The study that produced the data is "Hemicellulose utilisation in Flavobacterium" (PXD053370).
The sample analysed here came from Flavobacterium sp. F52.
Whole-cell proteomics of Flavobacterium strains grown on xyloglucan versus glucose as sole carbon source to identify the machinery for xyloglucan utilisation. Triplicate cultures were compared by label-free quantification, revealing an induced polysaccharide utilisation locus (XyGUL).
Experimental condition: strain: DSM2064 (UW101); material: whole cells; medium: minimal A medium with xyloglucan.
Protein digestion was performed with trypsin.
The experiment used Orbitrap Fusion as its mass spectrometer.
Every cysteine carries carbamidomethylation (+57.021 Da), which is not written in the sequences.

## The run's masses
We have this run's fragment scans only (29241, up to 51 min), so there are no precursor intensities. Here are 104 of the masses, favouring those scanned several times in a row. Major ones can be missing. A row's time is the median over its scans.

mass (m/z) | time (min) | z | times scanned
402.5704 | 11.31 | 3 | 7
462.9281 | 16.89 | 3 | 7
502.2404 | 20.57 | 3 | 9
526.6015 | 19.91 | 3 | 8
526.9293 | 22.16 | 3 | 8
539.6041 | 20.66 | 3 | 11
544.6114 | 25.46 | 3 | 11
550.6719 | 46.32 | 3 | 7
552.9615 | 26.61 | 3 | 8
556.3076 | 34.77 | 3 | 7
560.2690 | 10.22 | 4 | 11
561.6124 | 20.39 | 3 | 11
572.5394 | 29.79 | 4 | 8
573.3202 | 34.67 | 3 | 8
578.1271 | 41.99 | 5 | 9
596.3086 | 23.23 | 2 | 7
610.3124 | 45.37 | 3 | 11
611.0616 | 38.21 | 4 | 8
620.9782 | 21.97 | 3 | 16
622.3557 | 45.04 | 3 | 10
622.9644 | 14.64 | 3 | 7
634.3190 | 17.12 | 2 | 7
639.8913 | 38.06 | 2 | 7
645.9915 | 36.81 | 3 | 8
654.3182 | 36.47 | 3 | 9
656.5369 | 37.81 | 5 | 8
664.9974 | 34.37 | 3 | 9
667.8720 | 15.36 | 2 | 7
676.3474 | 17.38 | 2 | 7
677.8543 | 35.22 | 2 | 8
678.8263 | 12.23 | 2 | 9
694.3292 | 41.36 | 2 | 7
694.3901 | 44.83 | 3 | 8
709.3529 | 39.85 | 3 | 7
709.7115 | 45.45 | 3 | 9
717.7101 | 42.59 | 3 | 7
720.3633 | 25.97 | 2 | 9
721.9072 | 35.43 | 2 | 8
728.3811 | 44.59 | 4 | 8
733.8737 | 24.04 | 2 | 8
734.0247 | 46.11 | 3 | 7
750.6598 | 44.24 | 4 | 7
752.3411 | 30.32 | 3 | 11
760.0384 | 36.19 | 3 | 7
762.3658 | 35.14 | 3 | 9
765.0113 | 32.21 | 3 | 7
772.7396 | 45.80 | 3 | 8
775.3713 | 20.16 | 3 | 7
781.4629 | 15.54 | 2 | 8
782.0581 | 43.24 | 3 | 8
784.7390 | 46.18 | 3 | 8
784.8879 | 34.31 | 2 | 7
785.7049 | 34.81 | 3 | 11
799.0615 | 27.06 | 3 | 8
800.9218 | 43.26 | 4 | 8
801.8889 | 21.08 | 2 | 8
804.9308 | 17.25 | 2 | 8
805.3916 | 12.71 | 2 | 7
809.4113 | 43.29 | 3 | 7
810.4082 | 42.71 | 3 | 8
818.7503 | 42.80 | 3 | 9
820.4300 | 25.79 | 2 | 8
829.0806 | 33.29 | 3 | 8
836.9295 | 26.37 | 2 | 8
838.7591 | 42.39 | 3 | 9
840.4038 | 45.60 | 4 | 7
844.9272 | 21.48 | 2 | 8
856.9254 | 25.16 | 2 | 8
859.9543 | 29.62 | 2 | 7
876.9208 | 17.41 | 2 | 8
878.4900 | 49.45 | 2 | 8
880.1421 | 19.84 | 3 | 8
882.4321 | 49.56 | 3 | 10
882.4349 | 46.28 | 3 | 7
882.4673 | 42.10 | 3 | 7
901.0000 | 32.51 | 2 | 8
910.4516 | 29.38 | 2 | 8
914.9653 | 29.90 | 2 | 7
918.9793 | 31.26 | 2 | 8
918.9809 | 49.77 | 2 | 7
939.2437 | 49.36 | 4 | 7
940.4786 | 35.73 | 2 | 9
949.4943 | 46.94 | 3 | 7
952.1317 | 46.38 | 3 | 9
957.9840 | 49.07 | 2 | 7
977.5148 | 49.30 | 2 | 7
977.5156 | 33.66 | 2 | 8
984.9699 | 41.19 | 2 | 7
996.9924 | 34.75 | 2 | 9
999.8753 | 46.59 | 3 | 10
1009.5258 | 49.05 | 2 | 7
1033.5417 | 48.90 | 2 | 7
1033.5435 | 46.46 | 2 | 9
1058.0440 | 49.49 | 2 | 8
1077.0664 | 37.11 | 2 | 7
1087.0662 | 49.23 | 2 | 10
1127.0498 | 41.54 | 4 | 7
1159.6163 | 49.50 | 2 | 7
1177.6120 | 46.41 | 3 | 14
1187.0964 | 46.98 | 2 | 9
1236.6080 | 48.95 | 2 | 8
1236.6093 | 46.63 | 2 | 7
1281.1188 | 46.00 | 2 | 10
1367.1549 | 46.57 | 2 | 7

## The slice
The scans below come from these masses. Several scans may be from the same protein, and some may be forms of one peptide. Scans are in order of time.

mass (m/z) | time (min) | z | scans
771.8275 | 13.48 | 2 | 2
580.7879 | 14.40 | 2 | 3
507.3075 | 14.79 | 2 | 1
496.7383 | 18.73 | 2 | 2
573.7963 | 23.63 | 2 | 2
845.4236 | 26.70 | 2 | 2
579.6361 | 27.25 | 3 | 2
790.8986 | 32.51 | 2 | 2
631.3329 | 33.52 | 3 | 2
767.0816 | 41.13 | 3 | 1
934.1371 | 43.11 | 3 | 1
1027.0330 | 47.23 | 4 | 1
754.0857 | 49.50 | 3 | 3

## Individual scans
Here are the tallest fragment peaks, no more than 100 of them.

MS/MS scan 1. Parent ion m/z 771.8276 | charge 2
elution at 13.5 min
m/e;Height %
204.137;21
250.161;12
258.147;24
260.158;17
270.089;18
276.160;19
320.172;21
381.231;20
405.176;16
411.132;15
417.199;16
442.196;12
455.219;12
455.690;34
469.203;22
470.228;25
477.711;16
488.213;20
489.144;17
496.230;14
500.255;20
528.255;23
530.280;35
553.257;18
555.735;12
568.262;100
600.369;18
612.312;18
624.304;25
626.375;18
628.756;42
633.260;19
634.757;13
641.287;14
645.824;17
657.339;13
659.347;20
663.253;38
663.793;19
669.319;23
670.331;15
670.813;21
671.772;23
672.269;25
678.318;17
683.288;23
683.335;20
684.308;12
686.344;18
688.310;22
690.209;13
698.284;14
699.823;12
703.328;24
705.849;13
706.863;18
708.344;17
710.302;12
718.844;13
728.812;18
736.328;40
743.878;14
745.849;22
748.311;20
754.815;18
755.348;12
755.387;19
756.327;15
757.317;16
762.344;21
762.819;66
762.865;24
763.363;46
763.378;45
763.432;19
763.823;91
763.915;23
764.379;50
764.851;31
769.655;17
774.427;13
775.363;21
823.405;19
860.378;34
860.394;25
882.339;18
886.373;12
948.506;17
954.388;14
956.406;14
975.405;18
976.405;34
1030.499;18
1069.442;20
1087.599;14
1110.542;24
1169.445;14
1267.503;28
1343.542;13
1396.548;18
Peaks accounted for: 276.160 = y2; 568.262 = y4; 683.288 = y5; 477.711 = y7^2+; 1069.442 = y8; 671.772 = y11^2+; 860.378 = b8; 975.405 = b9; 1267.503 = b11; 1396.548 = b12; 258.147 = y2-H2O; 469.203 = y7-NH3^2+; 663.253 = y11-NH3^2+; 260.158 = a3; 762.819 = precursor-H2O^2+; 672.269 = y11^2+ 13C
First choice: SLSADDRDDYEEK
Posterior probability: 0.99

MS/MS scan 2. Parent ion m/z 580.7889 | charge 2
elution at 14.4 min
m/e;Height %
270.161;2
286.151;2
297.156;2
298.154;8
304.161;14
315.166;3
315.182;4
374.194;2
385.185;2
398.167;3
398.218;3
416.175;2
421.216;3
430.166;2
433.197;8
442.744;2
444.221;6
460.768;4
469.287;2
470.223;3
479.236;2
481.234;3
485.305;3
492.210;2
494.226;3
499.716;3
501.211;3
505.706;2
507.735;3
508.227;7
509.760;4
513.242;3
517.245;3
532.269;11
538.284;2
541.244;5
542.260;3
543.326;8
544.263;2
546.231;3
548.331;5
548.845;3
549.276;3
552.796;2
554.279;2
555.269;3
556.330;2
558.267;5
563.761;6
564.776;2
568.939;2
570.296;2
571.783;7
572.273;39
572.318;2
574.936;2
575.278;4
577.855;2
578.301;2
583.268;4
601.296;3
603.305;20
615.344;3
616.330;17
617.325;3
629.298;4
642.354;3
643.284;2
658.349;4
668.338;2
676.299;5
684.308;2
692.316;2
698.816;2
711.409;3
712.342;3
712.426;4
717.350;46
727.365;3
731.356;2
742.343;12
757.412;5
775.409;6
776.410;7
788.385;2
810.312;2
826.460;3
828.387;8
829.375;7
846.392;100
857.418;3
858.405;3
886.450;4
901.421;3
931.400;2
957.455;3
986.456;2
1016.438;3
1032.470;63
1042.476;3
Peaks accounted for: 304.161 = y2; 433.197 = y3; 532.269 = y4; 603.305 = y5; 717.350 = y6; 846.392 = y7; 1032.470 = y8; 315.182 = b2; 444.221 = b3; 558.267 = b4; 629.298 = b5; 857.418 = b7; 986.456 = b8; 286.151 = y2-H2O; 416.175 = y3-NH3; 828.387 = y7-H2O; 829.375 = y7-NH3; 507.735 = y8-H2O^2+; 508.227 = y8-NH3^2+; 298.154 = b2-NH3; 541.244 = b4-NH3; 571.783 = precursor-H2O^2+; 572.273 = precursor-NH3^2+; 501.211 = int. WENA
First choice: KWENAVEER
Posterior probability: 0.99

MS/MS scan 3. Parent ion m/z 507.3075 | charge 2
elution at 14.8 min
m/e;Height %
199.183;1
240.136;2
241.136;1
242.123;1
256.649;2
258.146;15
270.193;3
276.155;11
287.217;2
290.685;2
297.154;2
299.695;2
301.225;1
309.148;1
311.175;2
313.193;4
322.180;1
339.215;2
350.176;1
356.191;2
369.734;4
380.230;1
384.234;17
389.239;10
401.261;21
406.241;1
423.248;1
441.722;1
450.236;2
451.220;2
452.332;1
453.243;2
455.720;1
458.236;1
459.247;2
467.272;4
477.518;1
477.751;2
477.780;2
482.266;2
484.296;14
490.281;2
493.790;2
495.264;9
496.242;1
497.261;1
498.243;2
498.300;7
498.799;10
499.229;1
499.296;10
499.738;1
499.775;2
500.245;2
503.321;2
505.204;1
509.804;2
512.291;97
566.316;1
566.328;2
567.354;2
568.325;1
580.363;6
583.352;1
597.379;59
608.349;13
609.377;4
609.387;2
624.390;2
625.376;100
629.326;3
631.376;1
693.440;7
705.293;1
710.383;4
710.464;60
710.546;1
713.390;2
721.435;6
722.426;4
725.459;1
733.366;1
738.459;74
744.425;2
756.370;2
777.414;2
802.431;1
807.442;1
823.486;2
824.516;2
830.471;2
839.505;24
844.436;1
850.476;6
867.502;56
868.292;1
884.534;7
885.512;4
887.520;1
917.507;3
Peaks accounted for: 276.155 = y2; 389.239 = y3; 744.425 = y6; 270.193 = b2; 384.234 = b3; 512.291 = b4; 256.649 = b4^2+; 625.376 = b5; 313.193 = b5^2+; 738.459 = b6; 369.734 = b6^2+; 867.502 = b7; 258.146 = y2-H2O; 839.505 = y7-H2O; 495.264 = b4-NH3; 608.349 = b5-NH3; 721.435 = b6-NH3; 850.476 = b7-NH3; 484.296 = a4; 597.379 = a5; 710.464 = a6; 498.300 = precursor-H2O^2+; 498.799 = precursor-NH3^2+; 356.191 = int. INQ; 499.296 = precursor-NH3^2+ 13C
First choice: RINQLIEK
Posterior probability: 0.99

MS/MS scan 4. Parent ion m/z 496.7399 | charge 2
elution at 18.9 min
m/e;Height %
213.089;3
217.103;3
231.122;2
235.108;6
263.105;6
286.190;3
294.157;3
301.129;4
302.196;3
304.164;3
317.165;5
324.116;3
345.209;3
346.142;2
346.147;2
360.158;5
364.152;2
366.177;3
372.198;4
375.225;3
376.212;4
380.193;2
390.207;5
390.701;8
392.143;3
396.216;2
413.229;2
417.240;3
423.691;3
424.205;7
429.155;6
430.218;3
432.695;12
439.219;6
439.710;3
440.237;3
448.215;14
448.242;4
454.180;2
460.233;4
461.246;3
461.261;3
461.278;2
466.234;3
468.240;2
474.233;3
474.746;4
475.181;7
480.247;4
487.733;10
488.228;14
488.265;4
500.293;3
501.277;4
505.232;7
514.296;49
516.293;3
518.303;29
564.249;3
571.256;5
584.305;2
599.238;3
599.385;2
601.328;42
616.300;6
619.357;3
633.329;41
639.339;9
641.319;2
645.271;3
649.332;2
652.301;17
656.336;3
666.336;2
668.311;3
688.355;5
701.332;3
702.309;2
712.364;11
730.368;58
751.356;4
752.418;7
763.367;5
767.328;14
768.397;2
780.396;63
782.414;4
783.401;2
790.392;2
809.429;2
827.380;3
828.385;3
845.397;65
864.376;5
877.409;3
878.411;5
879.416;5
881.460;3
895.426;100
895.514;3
Peaks accounted for: 304.164 = y2; 417.240 = y3; 514.296 = y4; 601.328 = y5; 730.368 = y6; 845.397 = y7; 263.105 = b2; 392.143 = b3; 584.305 = y5-NH3; 712.364 = y6-H2O; 827.380 = y7-H2O; 235.108 = a2; 364.152 = a3; 487.733 = precursor-H2O^2+; 488.228 = precursor-NH3^2+
First choice: FDESPIER
Posterior probability: 0.90

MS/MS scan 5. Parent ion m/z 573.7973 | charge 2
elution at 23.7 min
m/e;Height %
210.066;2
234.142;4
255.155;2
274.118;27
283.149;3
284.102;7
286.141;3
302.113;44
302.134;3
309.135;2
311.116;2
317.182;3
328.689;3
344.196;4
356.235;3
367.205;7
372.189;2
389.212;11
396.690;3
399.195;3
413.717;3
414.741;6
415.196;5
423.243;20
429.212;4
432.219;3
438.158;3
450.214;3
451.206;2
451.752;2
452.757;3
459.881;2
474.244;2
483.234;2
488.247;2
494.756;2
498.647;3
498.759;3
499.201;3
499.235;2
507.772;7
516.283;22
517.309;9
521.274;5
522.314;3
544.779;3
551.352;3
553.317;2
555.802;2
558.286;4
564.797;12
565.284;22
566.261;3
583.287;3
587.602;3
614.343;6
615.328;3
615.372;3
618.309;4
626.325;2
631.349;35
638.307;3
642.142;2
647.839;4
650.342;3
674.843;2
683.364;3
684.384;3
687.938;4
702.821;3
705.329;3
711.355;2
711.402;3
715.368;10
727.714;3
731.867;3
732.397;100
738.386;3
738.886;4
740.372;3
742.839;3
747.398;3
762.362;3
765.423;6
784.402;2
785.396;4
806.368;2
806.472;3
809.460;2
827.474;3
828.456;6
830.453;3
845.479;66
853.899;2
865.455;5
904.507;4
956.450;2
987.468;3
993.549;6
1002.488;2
Peaks accounted for: 389.212 = y3; 517.309 = y4; 631.349 = y5; 732.397 = y6; 845.479 = y7; 423.243 = y7^2+; 516.283 = y8^2+; 302.113 = b2; 415.196 = b3; 372.189 = y3-NH3; 715.368 = y6-NH3; 827.474 = y7-H2O; 828.456 = y7-NH3; 507.772 = y8-NH3^2+; 284.102 = b2-H2O; 740.372 = b6-H2O; 274.118 = a2; 564.797 = precursor-H2O^2+; 565.284 = precursor-NH3^2+
First choice: DWLTNKVDR
Posterior probability: 0.99

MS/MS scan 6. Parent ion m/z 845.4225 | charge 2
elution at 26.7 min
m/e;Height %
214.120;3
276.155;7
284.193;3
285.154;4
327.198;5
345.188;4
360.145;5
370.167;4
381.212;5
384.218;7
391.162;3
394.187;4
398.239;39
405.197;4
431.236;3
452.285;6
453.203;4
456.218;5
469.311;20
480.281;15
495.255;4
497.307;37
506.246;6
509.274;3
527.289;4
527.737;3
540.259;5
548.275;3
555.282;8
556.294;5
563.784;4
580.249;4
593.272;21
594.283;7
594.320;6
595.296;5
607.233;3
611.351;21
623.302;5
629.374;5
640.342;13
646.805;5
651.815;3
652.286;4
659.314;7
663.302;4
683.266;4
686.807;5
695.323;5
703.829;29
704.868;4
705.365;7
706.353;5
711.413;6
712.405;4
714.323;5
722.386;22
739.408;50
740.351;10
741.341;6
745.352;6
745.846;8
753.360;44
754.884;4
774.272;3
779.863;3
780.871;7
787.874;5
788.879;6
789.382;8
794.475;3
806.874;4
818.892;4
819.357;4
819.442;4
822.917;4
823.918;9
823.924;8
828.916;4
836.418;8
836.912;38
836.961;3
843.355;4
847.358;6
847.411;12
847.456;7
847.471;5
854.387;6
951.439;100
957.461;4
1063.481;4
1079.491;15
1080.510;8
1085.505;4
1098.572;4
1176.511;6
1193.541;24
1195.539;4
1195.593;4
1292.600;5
Peaks accounted for: 276.155 = y2; 405.197 = y3; 506.246 = y4; 593.272 = y5; 740.351 = y6; 854.387 = y7; 951.439 = y8; 1079.491 = y9; 540.259 = y9^2+; 1193.541 = y10; 1292.600 = y11; 646.805 = y11^2+; 703.829 = y12^2+; 753.360 = y13^2+; 788.879 = y14^2+; 284.193 = b3; 398.239 = b4; 497.307 = b5; 611.351 = b6; 739.408 = b7; 1176.511 = y10-NH3; 695.323 = y12-NH3^2+; 779.863 = y14-H2O^2+; 381.212 = b4-NH3; 480.281 = b5-NH3; 594.320 = b6-NH3; 722.386 = b7-NH3; 819.442 = b8-NH3; 469.311 = a5; 711.413 = a7; 836.418 = precursor-H2O^2+; 836.912 = precursor-NH3^2+; 214.120 = int. VN; 285.154 = int. AVN; 456.218 = int. NVNQ; 789.382 = y14^2+ 13C
First choice: LAVNVNQPNFSTEEK
Posterior probability: 0.99

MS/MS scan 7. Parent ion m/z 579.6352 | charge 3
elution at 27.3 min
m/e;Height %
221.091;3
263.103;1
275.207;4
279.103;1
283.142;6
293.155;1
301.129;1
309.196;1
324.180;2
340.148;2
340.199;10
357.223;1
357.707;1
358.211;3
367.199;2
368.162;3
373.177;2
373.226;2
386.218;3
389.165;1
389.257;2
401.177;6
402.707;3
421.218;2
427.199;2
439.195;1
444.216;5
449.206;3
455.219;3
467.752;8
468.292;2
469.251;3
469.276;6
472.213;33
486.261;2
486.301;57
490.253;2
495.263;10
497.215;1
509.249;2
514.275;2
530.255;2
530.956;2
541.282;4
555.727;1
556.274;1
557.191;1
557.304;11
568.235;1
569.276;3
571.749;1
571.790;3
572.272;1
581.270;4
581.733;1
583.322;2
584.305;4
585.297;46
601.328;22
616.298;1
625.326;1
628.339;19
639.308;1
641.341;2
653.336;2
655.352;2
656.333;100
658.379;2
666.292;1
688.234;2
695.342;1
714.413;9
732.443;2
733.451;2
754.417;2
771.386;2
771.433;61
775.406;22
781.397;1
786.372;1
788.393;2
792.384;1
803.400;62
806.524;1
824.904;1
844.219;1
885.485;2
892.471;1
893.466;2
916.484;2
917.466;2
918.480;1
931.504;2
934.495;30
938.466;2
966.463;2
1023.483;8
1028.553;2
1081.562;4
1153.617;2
Peaks accounted for: 275.207 = y2; 486.301 = y4; 601.328 = y5; 714.413 = y6; 357.707 = y6^2+; 771.433 = y7; 386.218 = y7^2+; 934.495 = y8; 467.752 = y8^2+; 1081.562 = y9; 541.282 = y9^2+; 401.177 = b3; 472.213 = b4; 585.297 = b5; 293.155 = b5^2+; 656.333 = b6; 803.400 = b7; 966.463 = b8; 1023.483 = b9; 468.292 = y4-H2O; 469.276 = y4-NH3; 583.322 = y5-H2O; 584.305 = y5-NH3; 916.484 = y8-H2O; 917.466 = y8-NH3; 639.308 = b6-NH3; 786.372 = b7-NH3; 373.177 = a3; 444.216 = a4; 557.304 = a5; 628.339 = a6; 775.406 = a7; 938.466 = a8; 221.091 = int. YG; 340.199 = int. PNK; 368.162 = int. FYG; 439.195 = int. AFYG
First choice: RDEAIAFYGLDPNKK
Posterior probability: 0.99

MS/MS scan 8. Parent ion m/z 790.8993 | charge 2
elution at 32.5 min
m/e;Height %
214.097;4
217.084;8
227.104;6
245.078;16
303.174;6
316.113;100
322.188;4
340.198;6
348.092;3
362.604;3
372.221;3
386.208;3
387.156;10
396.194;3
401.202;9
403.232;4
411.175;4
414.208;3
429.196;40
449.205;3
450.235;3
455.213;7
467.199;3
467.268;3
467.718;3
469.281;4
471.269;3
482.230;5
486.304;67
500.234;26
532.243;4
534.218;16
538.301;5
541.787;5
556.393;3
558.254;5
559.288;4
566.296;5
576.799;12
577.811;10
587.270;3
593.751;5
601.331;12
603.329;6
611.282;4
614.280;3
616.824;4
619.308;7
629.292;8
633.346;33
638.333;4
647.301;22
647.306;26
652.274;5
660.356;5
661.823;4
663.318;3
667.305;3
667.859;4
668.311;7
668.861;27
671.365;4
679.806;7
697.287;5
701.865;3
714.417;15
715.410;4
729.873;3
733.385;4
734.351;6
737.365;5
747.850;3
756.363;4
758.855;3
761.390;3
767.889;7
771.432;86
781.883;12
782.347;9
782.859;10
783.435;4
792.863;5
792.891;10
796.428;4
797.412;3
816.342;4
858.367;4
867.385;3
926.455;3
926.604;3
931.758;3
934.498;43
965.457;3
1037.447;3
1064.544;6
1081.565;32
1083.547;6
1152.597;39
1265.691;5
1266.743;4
Relative to scan 7, the neutral mass is about 156.10 Da lighter. Shared peaks include scan 7's y4, y5, y6, y7, y8 and y9. Moved by the same mass: scan 7's b3 to 245.078 (b2 here), b4 to 316.113 (b3 here), b5 to 429.196 (b4 here), b6 to 500.234 (b5 here), b7 to 647.301 (b6 here).
Peaks accounted for: 486.304 = y4; 601.331 = y5; 714.417 = y6; 771.432 = y7; 934.498 = y8; 1081.565 = y9; 1152.597 = y10; 576.799 = y10^2+; 1265.691 = y11; 633.346 = y11^2+; 668.861 = y12^2+; 733.385 = y13^2+; 245.078 = b2; 316.113 = b3; 429.196 = b4; 500.234 = b5; 647.301 = b6; 867.385 = b8; 372.221 = y3-NH3; 469.281 = y4-NH3; 1064.544 = y9-NH3; 660.356 = y12-NH3^2+; 482.230 = b5-H2O; 629.292 = b6-H2O; 217.084 = a2; 401.202 = a4; 619.308 = a6; 781.883 = precursor-H2O^2+; 340.198 = int. PNK; 403.232 = int. AIAF; 449.205 = int. YGLD
First choice: DEAIAFYGLDPNKK
Posterior probability: 0.99

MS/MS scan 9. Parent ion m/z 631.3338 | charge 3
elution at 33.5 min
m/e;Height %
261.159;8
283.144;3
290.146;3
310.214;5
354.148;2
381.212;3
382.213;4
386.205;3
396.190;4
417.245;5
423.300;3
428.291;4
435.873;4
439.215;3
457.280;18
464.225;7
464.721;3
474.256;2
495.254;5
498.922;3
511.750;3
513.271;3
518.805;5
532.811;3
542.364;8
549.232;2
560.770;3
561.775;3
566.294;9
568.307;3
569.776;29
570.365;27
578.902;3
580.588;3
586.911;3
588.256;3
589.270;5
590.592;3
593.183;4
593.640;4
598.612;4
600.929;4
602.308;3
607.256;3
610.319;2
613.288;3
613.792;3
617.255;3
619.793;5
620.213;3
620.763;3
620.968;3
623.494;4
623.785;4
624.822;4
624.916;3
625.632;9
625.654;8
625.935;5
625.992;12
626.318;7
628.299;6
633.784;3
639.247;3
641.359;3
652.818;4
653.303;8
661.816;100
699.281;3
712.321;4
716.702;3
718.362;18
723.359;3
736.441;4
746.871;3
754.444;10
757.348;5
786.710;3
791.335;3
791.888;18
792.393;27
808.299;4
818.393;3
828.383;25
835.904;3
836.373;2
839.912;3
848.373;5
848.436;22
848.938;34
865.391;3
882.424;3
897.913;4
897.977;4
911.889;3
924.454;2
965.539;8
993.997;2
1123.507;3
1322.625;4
Peaks accounted for: 513.271 = y4; 628.299 = y5; 757.348 = y6; 828.383 = y7; 464.225 = y8^2+; 569.776 = y10^2+; 613.288 = y11^2+; 1322.625 = y12; 661.816 = y12^2+; 718.362 = y13^2+; 791.888 = y14^2+; 848.436 = y15^2+; 897.977 = y16^2+; 310.214 = b3; 457.280 = b4; 570.365 = b5; 754.444 = b7; 965.539 = b9; 560.770 = y10-H2O^2+; 652.818 = y12-H2O^2+; 653.303 = y12-NH3^2+; 839.912 = y15-NH3^2+; 736.441 = b7-H2O; 542.364 = a5; 625.654 = precursor-NH3^3+; 261.159 = int. IF; 495.254 = int. PSPNV; 566.294 = int. PSPNVA; 613.792 = y11^2+ 13C; 625.992 = precursor-NH3^3+ 13C; 792.393 = y14^2+ 13C; 848.938 = y15^2+ 13C
First choice: PVIFIPSPNVAEDHQTK
Posterior probability: 0.99

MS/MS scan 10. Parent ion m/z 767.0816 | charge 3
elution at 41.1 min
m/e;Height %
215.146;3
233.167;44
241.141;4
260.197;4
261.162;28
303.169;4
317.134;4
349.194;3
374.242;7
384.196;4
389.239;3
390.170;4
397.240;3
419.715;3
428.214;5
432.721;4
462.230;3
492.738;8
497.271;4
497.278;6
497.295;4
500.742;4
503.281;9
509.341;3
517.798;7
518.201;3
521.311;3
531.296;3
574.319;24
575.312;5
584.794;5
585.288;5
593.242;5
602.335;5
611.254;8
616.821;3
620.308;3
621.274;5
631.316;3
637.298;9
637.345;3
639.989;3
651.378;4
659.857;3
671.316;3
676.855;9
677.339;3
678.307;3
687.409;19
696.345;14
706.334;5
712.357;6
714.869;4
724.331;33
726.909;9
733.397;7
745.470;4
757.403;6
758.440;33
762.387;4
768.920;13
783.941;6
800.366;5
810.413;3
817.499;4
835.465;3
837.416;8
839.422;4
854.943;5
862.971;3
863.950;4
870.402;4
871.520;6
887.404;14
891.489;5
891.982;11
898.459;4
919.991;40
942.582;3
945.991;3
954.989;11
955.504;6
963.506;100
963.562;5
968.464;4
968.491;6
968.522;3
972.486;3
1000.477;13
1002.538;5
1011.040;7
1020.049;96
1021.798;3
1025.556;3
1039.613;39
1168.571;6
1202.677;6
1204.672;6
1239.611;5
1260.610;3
Peaks accounted for: 260.197 = y2; 389.239 = y3; 503.281 = y4; 574.319 = y5; 687.409 = y6; 758.440 = y7; 871.520 = y8; 1039.613 = y10; 1202.677 = y11; 726.909 = y13^2+; 783.941 = y15^2+; 862.971 = y17^2+; 891.489 = y18^2+; 919.991 = y19^2+; 963.506 = y20^2+; 1020.049 = y21^2+; 261.162 = b2; 374.242 = b3; 575.312 = b6; 733.397 = b8; 714.869 = b15^2+; 954.989 = y20-NH3^2+; 1011.040 = y21-H2O^2+; 233.167 = a2; 428.214 = int. IANE
First choice: FILSGGGTGGHIYPAIAIANELK
Posterior probability: 0.95

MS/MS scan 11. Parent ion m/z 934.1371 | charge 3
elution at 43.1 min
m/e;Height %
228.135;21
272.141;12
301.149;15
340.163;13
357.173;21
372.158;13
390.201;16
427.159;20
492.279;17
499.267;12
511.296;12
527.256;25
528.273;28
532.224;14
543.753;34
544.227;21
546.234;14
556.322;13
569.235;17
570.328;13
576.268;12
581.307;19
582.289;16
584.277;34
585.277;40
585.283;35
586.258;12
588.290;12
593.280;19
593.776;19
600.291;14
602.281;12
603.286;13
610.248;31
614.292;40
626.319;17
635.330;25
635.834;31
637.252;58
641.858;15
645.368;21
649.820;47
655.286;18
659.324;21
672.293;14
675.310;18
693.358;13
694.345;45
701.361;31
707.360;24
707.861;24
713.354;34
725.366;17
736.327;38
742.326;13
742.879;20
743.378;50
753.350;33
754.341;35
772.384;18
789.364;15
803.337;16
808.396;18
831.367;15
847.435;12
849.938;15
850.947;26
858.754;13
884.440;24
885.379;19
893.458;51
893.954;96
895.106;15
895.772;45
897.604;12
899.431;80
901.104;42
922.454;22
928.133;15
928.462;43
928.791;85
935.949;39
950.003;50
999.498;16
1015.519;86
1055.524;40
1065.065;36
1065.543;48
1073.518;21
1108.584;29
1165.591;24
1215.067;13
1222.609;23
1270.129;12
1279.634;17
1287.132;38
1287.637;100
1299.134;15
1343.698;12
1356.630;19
Peaks accounted for: 390.201 = y4; 527.256 = y5; 614.292 = y6; 713.354 = y7; 899.431 = y8; 1055.524 = y10; 528.273 = y10^2+; 635.330 = y12^2+; 707.360 = y14^2+; 742.879 = y15^2+; 849.938 = y17^2+; 893.458 = y18^2+; 950.003 = y19^2+; 1015.519 = y20^2+; 1065.065 = y21^2+; 1108.584 = y22^2+; 1165.591 = y23^2+; 1222.609 = y24^2+; 1287.132 = y25^2+; 901.104 = y26^3+; 228.135 = b2; 357.173 = b3; 672.293 = b6; 1299.134 = b25^2+; 626.319 = y12-H2O^2+; 884.440 = y18-H2O^2+; 753.350 = b7-H2O; 754.341 = b7-NH3; 885.379 = b8-NH3; 928.133 = precursor-H2O^3+; 928.462 = precursor-NH3^3+; 301.149 = int. NSV; 635.834 = y12^2+ 13C; 707.861 = y14^2+ 13C; 893.954 = y18^2+ 13C; 928.791 = precursor-NH3^3+ 13C; 1287.637 = y25^2+ 13C
First choice: VQENNSVMLSTLAGSTLGVWVSHGEGK
Posterior probability: 0.99

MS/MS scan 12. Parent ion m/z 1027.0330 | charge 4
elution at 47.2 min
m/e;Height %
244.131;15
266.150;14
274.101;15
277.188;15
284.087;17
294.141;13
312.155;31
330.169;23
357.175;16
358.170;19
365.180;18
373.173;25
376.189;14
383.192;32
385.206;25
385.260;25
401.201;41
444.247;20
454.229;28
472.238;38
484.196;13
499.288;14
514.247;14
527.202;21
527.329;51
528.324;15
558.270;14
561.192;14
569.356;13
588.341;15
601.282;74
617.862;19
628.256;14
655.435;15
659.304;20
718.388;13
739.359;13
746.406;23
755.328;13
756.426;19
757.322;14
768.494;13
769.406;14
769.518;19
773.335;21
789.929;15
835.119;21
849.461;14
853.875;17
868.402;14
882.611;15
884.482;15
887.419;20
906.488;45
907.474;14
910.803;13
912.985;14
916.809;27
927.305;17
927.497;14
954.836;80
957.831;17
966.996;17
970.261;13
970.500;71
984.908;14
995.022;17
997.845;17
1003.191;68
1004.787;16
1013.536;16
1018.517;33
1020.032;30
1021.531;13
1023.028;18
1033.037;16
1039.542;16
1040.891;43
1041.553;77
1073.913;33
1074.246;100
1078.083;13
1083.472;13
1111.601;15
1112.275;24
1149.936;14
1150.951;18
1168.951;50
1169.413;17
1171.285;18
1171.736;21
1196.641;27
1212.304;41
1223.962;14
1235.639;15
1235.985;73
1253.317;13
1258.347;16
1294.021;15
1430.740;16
Peaks accounted for: none made
First choice: unassigned

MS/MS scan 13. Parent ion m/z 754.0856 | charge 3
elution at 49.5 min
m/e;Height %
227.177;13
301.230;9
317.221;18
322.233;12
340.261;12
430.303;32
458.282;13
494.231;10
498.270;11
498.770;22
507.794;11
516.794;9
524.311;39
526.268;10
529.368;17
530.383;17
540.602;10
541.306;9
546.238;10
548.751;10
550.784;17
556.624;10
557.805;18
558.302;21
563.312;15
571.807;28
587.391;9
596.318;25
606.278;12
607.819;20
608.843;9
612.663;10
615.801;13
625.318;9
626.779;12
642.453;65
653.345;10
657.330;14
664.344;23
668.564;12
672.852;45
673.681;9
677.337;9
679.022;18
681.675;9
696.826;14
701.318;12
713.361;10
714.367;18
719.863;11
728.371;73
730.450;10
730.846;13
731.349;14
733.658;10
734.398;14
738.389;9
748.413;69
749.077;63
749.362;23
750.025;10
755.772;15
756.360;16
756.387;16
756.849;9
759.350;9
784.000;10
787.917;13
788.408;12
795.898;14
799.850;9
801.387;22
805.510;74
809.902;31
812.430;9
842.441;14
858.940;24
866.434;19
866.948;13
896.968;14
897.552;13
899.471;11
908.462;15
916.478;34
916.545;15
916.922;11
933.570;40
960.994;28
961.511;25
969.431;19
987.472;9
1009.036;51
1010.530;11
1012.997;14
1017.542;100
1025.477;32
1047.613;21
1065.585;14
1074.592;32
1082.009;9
Peaks accounted for: 317.221 = y3; 430.303 = y4; 529.368 = y5; 642.453 = y6; 805.510 = y7; 933.570 = y8; 1047.613 = y9; 524.311 = y9^2+; 896.968 = y15^2+; 960.994 = y16^2+; 1017.542 = y17^2+; 227.177 = b2; 340.261 = b3; 498.270 = b8^2+; 571.807 = b9^2+; 664.344 = b11^2+; 728.371 = b12^2+; 809.902 = b13^2+; 866.434 = b14^2+; 916.545 = y8-NH3; 1009.036 = y17-NH3^2+; 1065.585 = y18-NH3^2+; 719.863 = b12-NH3^2+; 801.387 = b13-NH3^2+; 748.413 = precursor-NH3^3+
First choice: ILLQFHQDFANQYLVILGK
Posterior probability: 0.99

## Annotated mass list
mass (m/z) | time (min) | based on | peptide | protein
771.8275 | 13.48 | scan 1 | SLSADDRDDYEEK | -
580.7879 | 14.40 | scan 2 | KWENAVEER | purL
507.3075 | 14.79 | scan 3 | RINQLIEK | murG
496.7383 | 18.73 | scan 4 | FDESPIER | -
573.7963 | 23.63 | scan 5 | DWLTNKVDR | purL
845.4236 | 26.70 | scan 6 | LAVNVNQPNFSTEEK | -
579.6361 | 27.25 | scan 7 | RDEAIAFYGLDPNKK | murG
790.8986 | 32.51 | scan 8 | DEAIAFYGLDPNKK | murG
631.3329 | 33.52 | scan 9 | PVIFIPSPNVAEDHQTK | murG
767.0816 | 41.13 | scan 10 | FILSGGGTGGHIYPAIAIANELK | murG
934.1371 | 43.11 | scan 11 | VQENNSVMLSTLAGSTLGVWVSHGEGK | purL
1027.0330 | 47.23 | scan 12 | no label | -
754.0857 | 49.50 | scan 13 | ILLQFHQDFANQYLVILGK | -

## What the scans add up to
- Scans 2, 5 and 11: 3 peptides of Phosphoribosylformylglycinamidine synthase (purL, A0A444W5F8, Flavobacterium anhuiense). These scans cover residues 300-308, 596-604 and 1105-1131 of its 1217 residues.
- Scans 3, 7, 8, 9 and 10: 5 peptides of UDP-N-acetylglucosamine--N-acetylmuramyl-(pentapeptide) pyrophosphoryl-undecaprenol N-acetylglucosamine transferase (murG, A0A444W1I2, Flavobacterium anhuiense). These scans cover residues 6-28, 178-192, 205-212 and 281-297 of its 363 residues.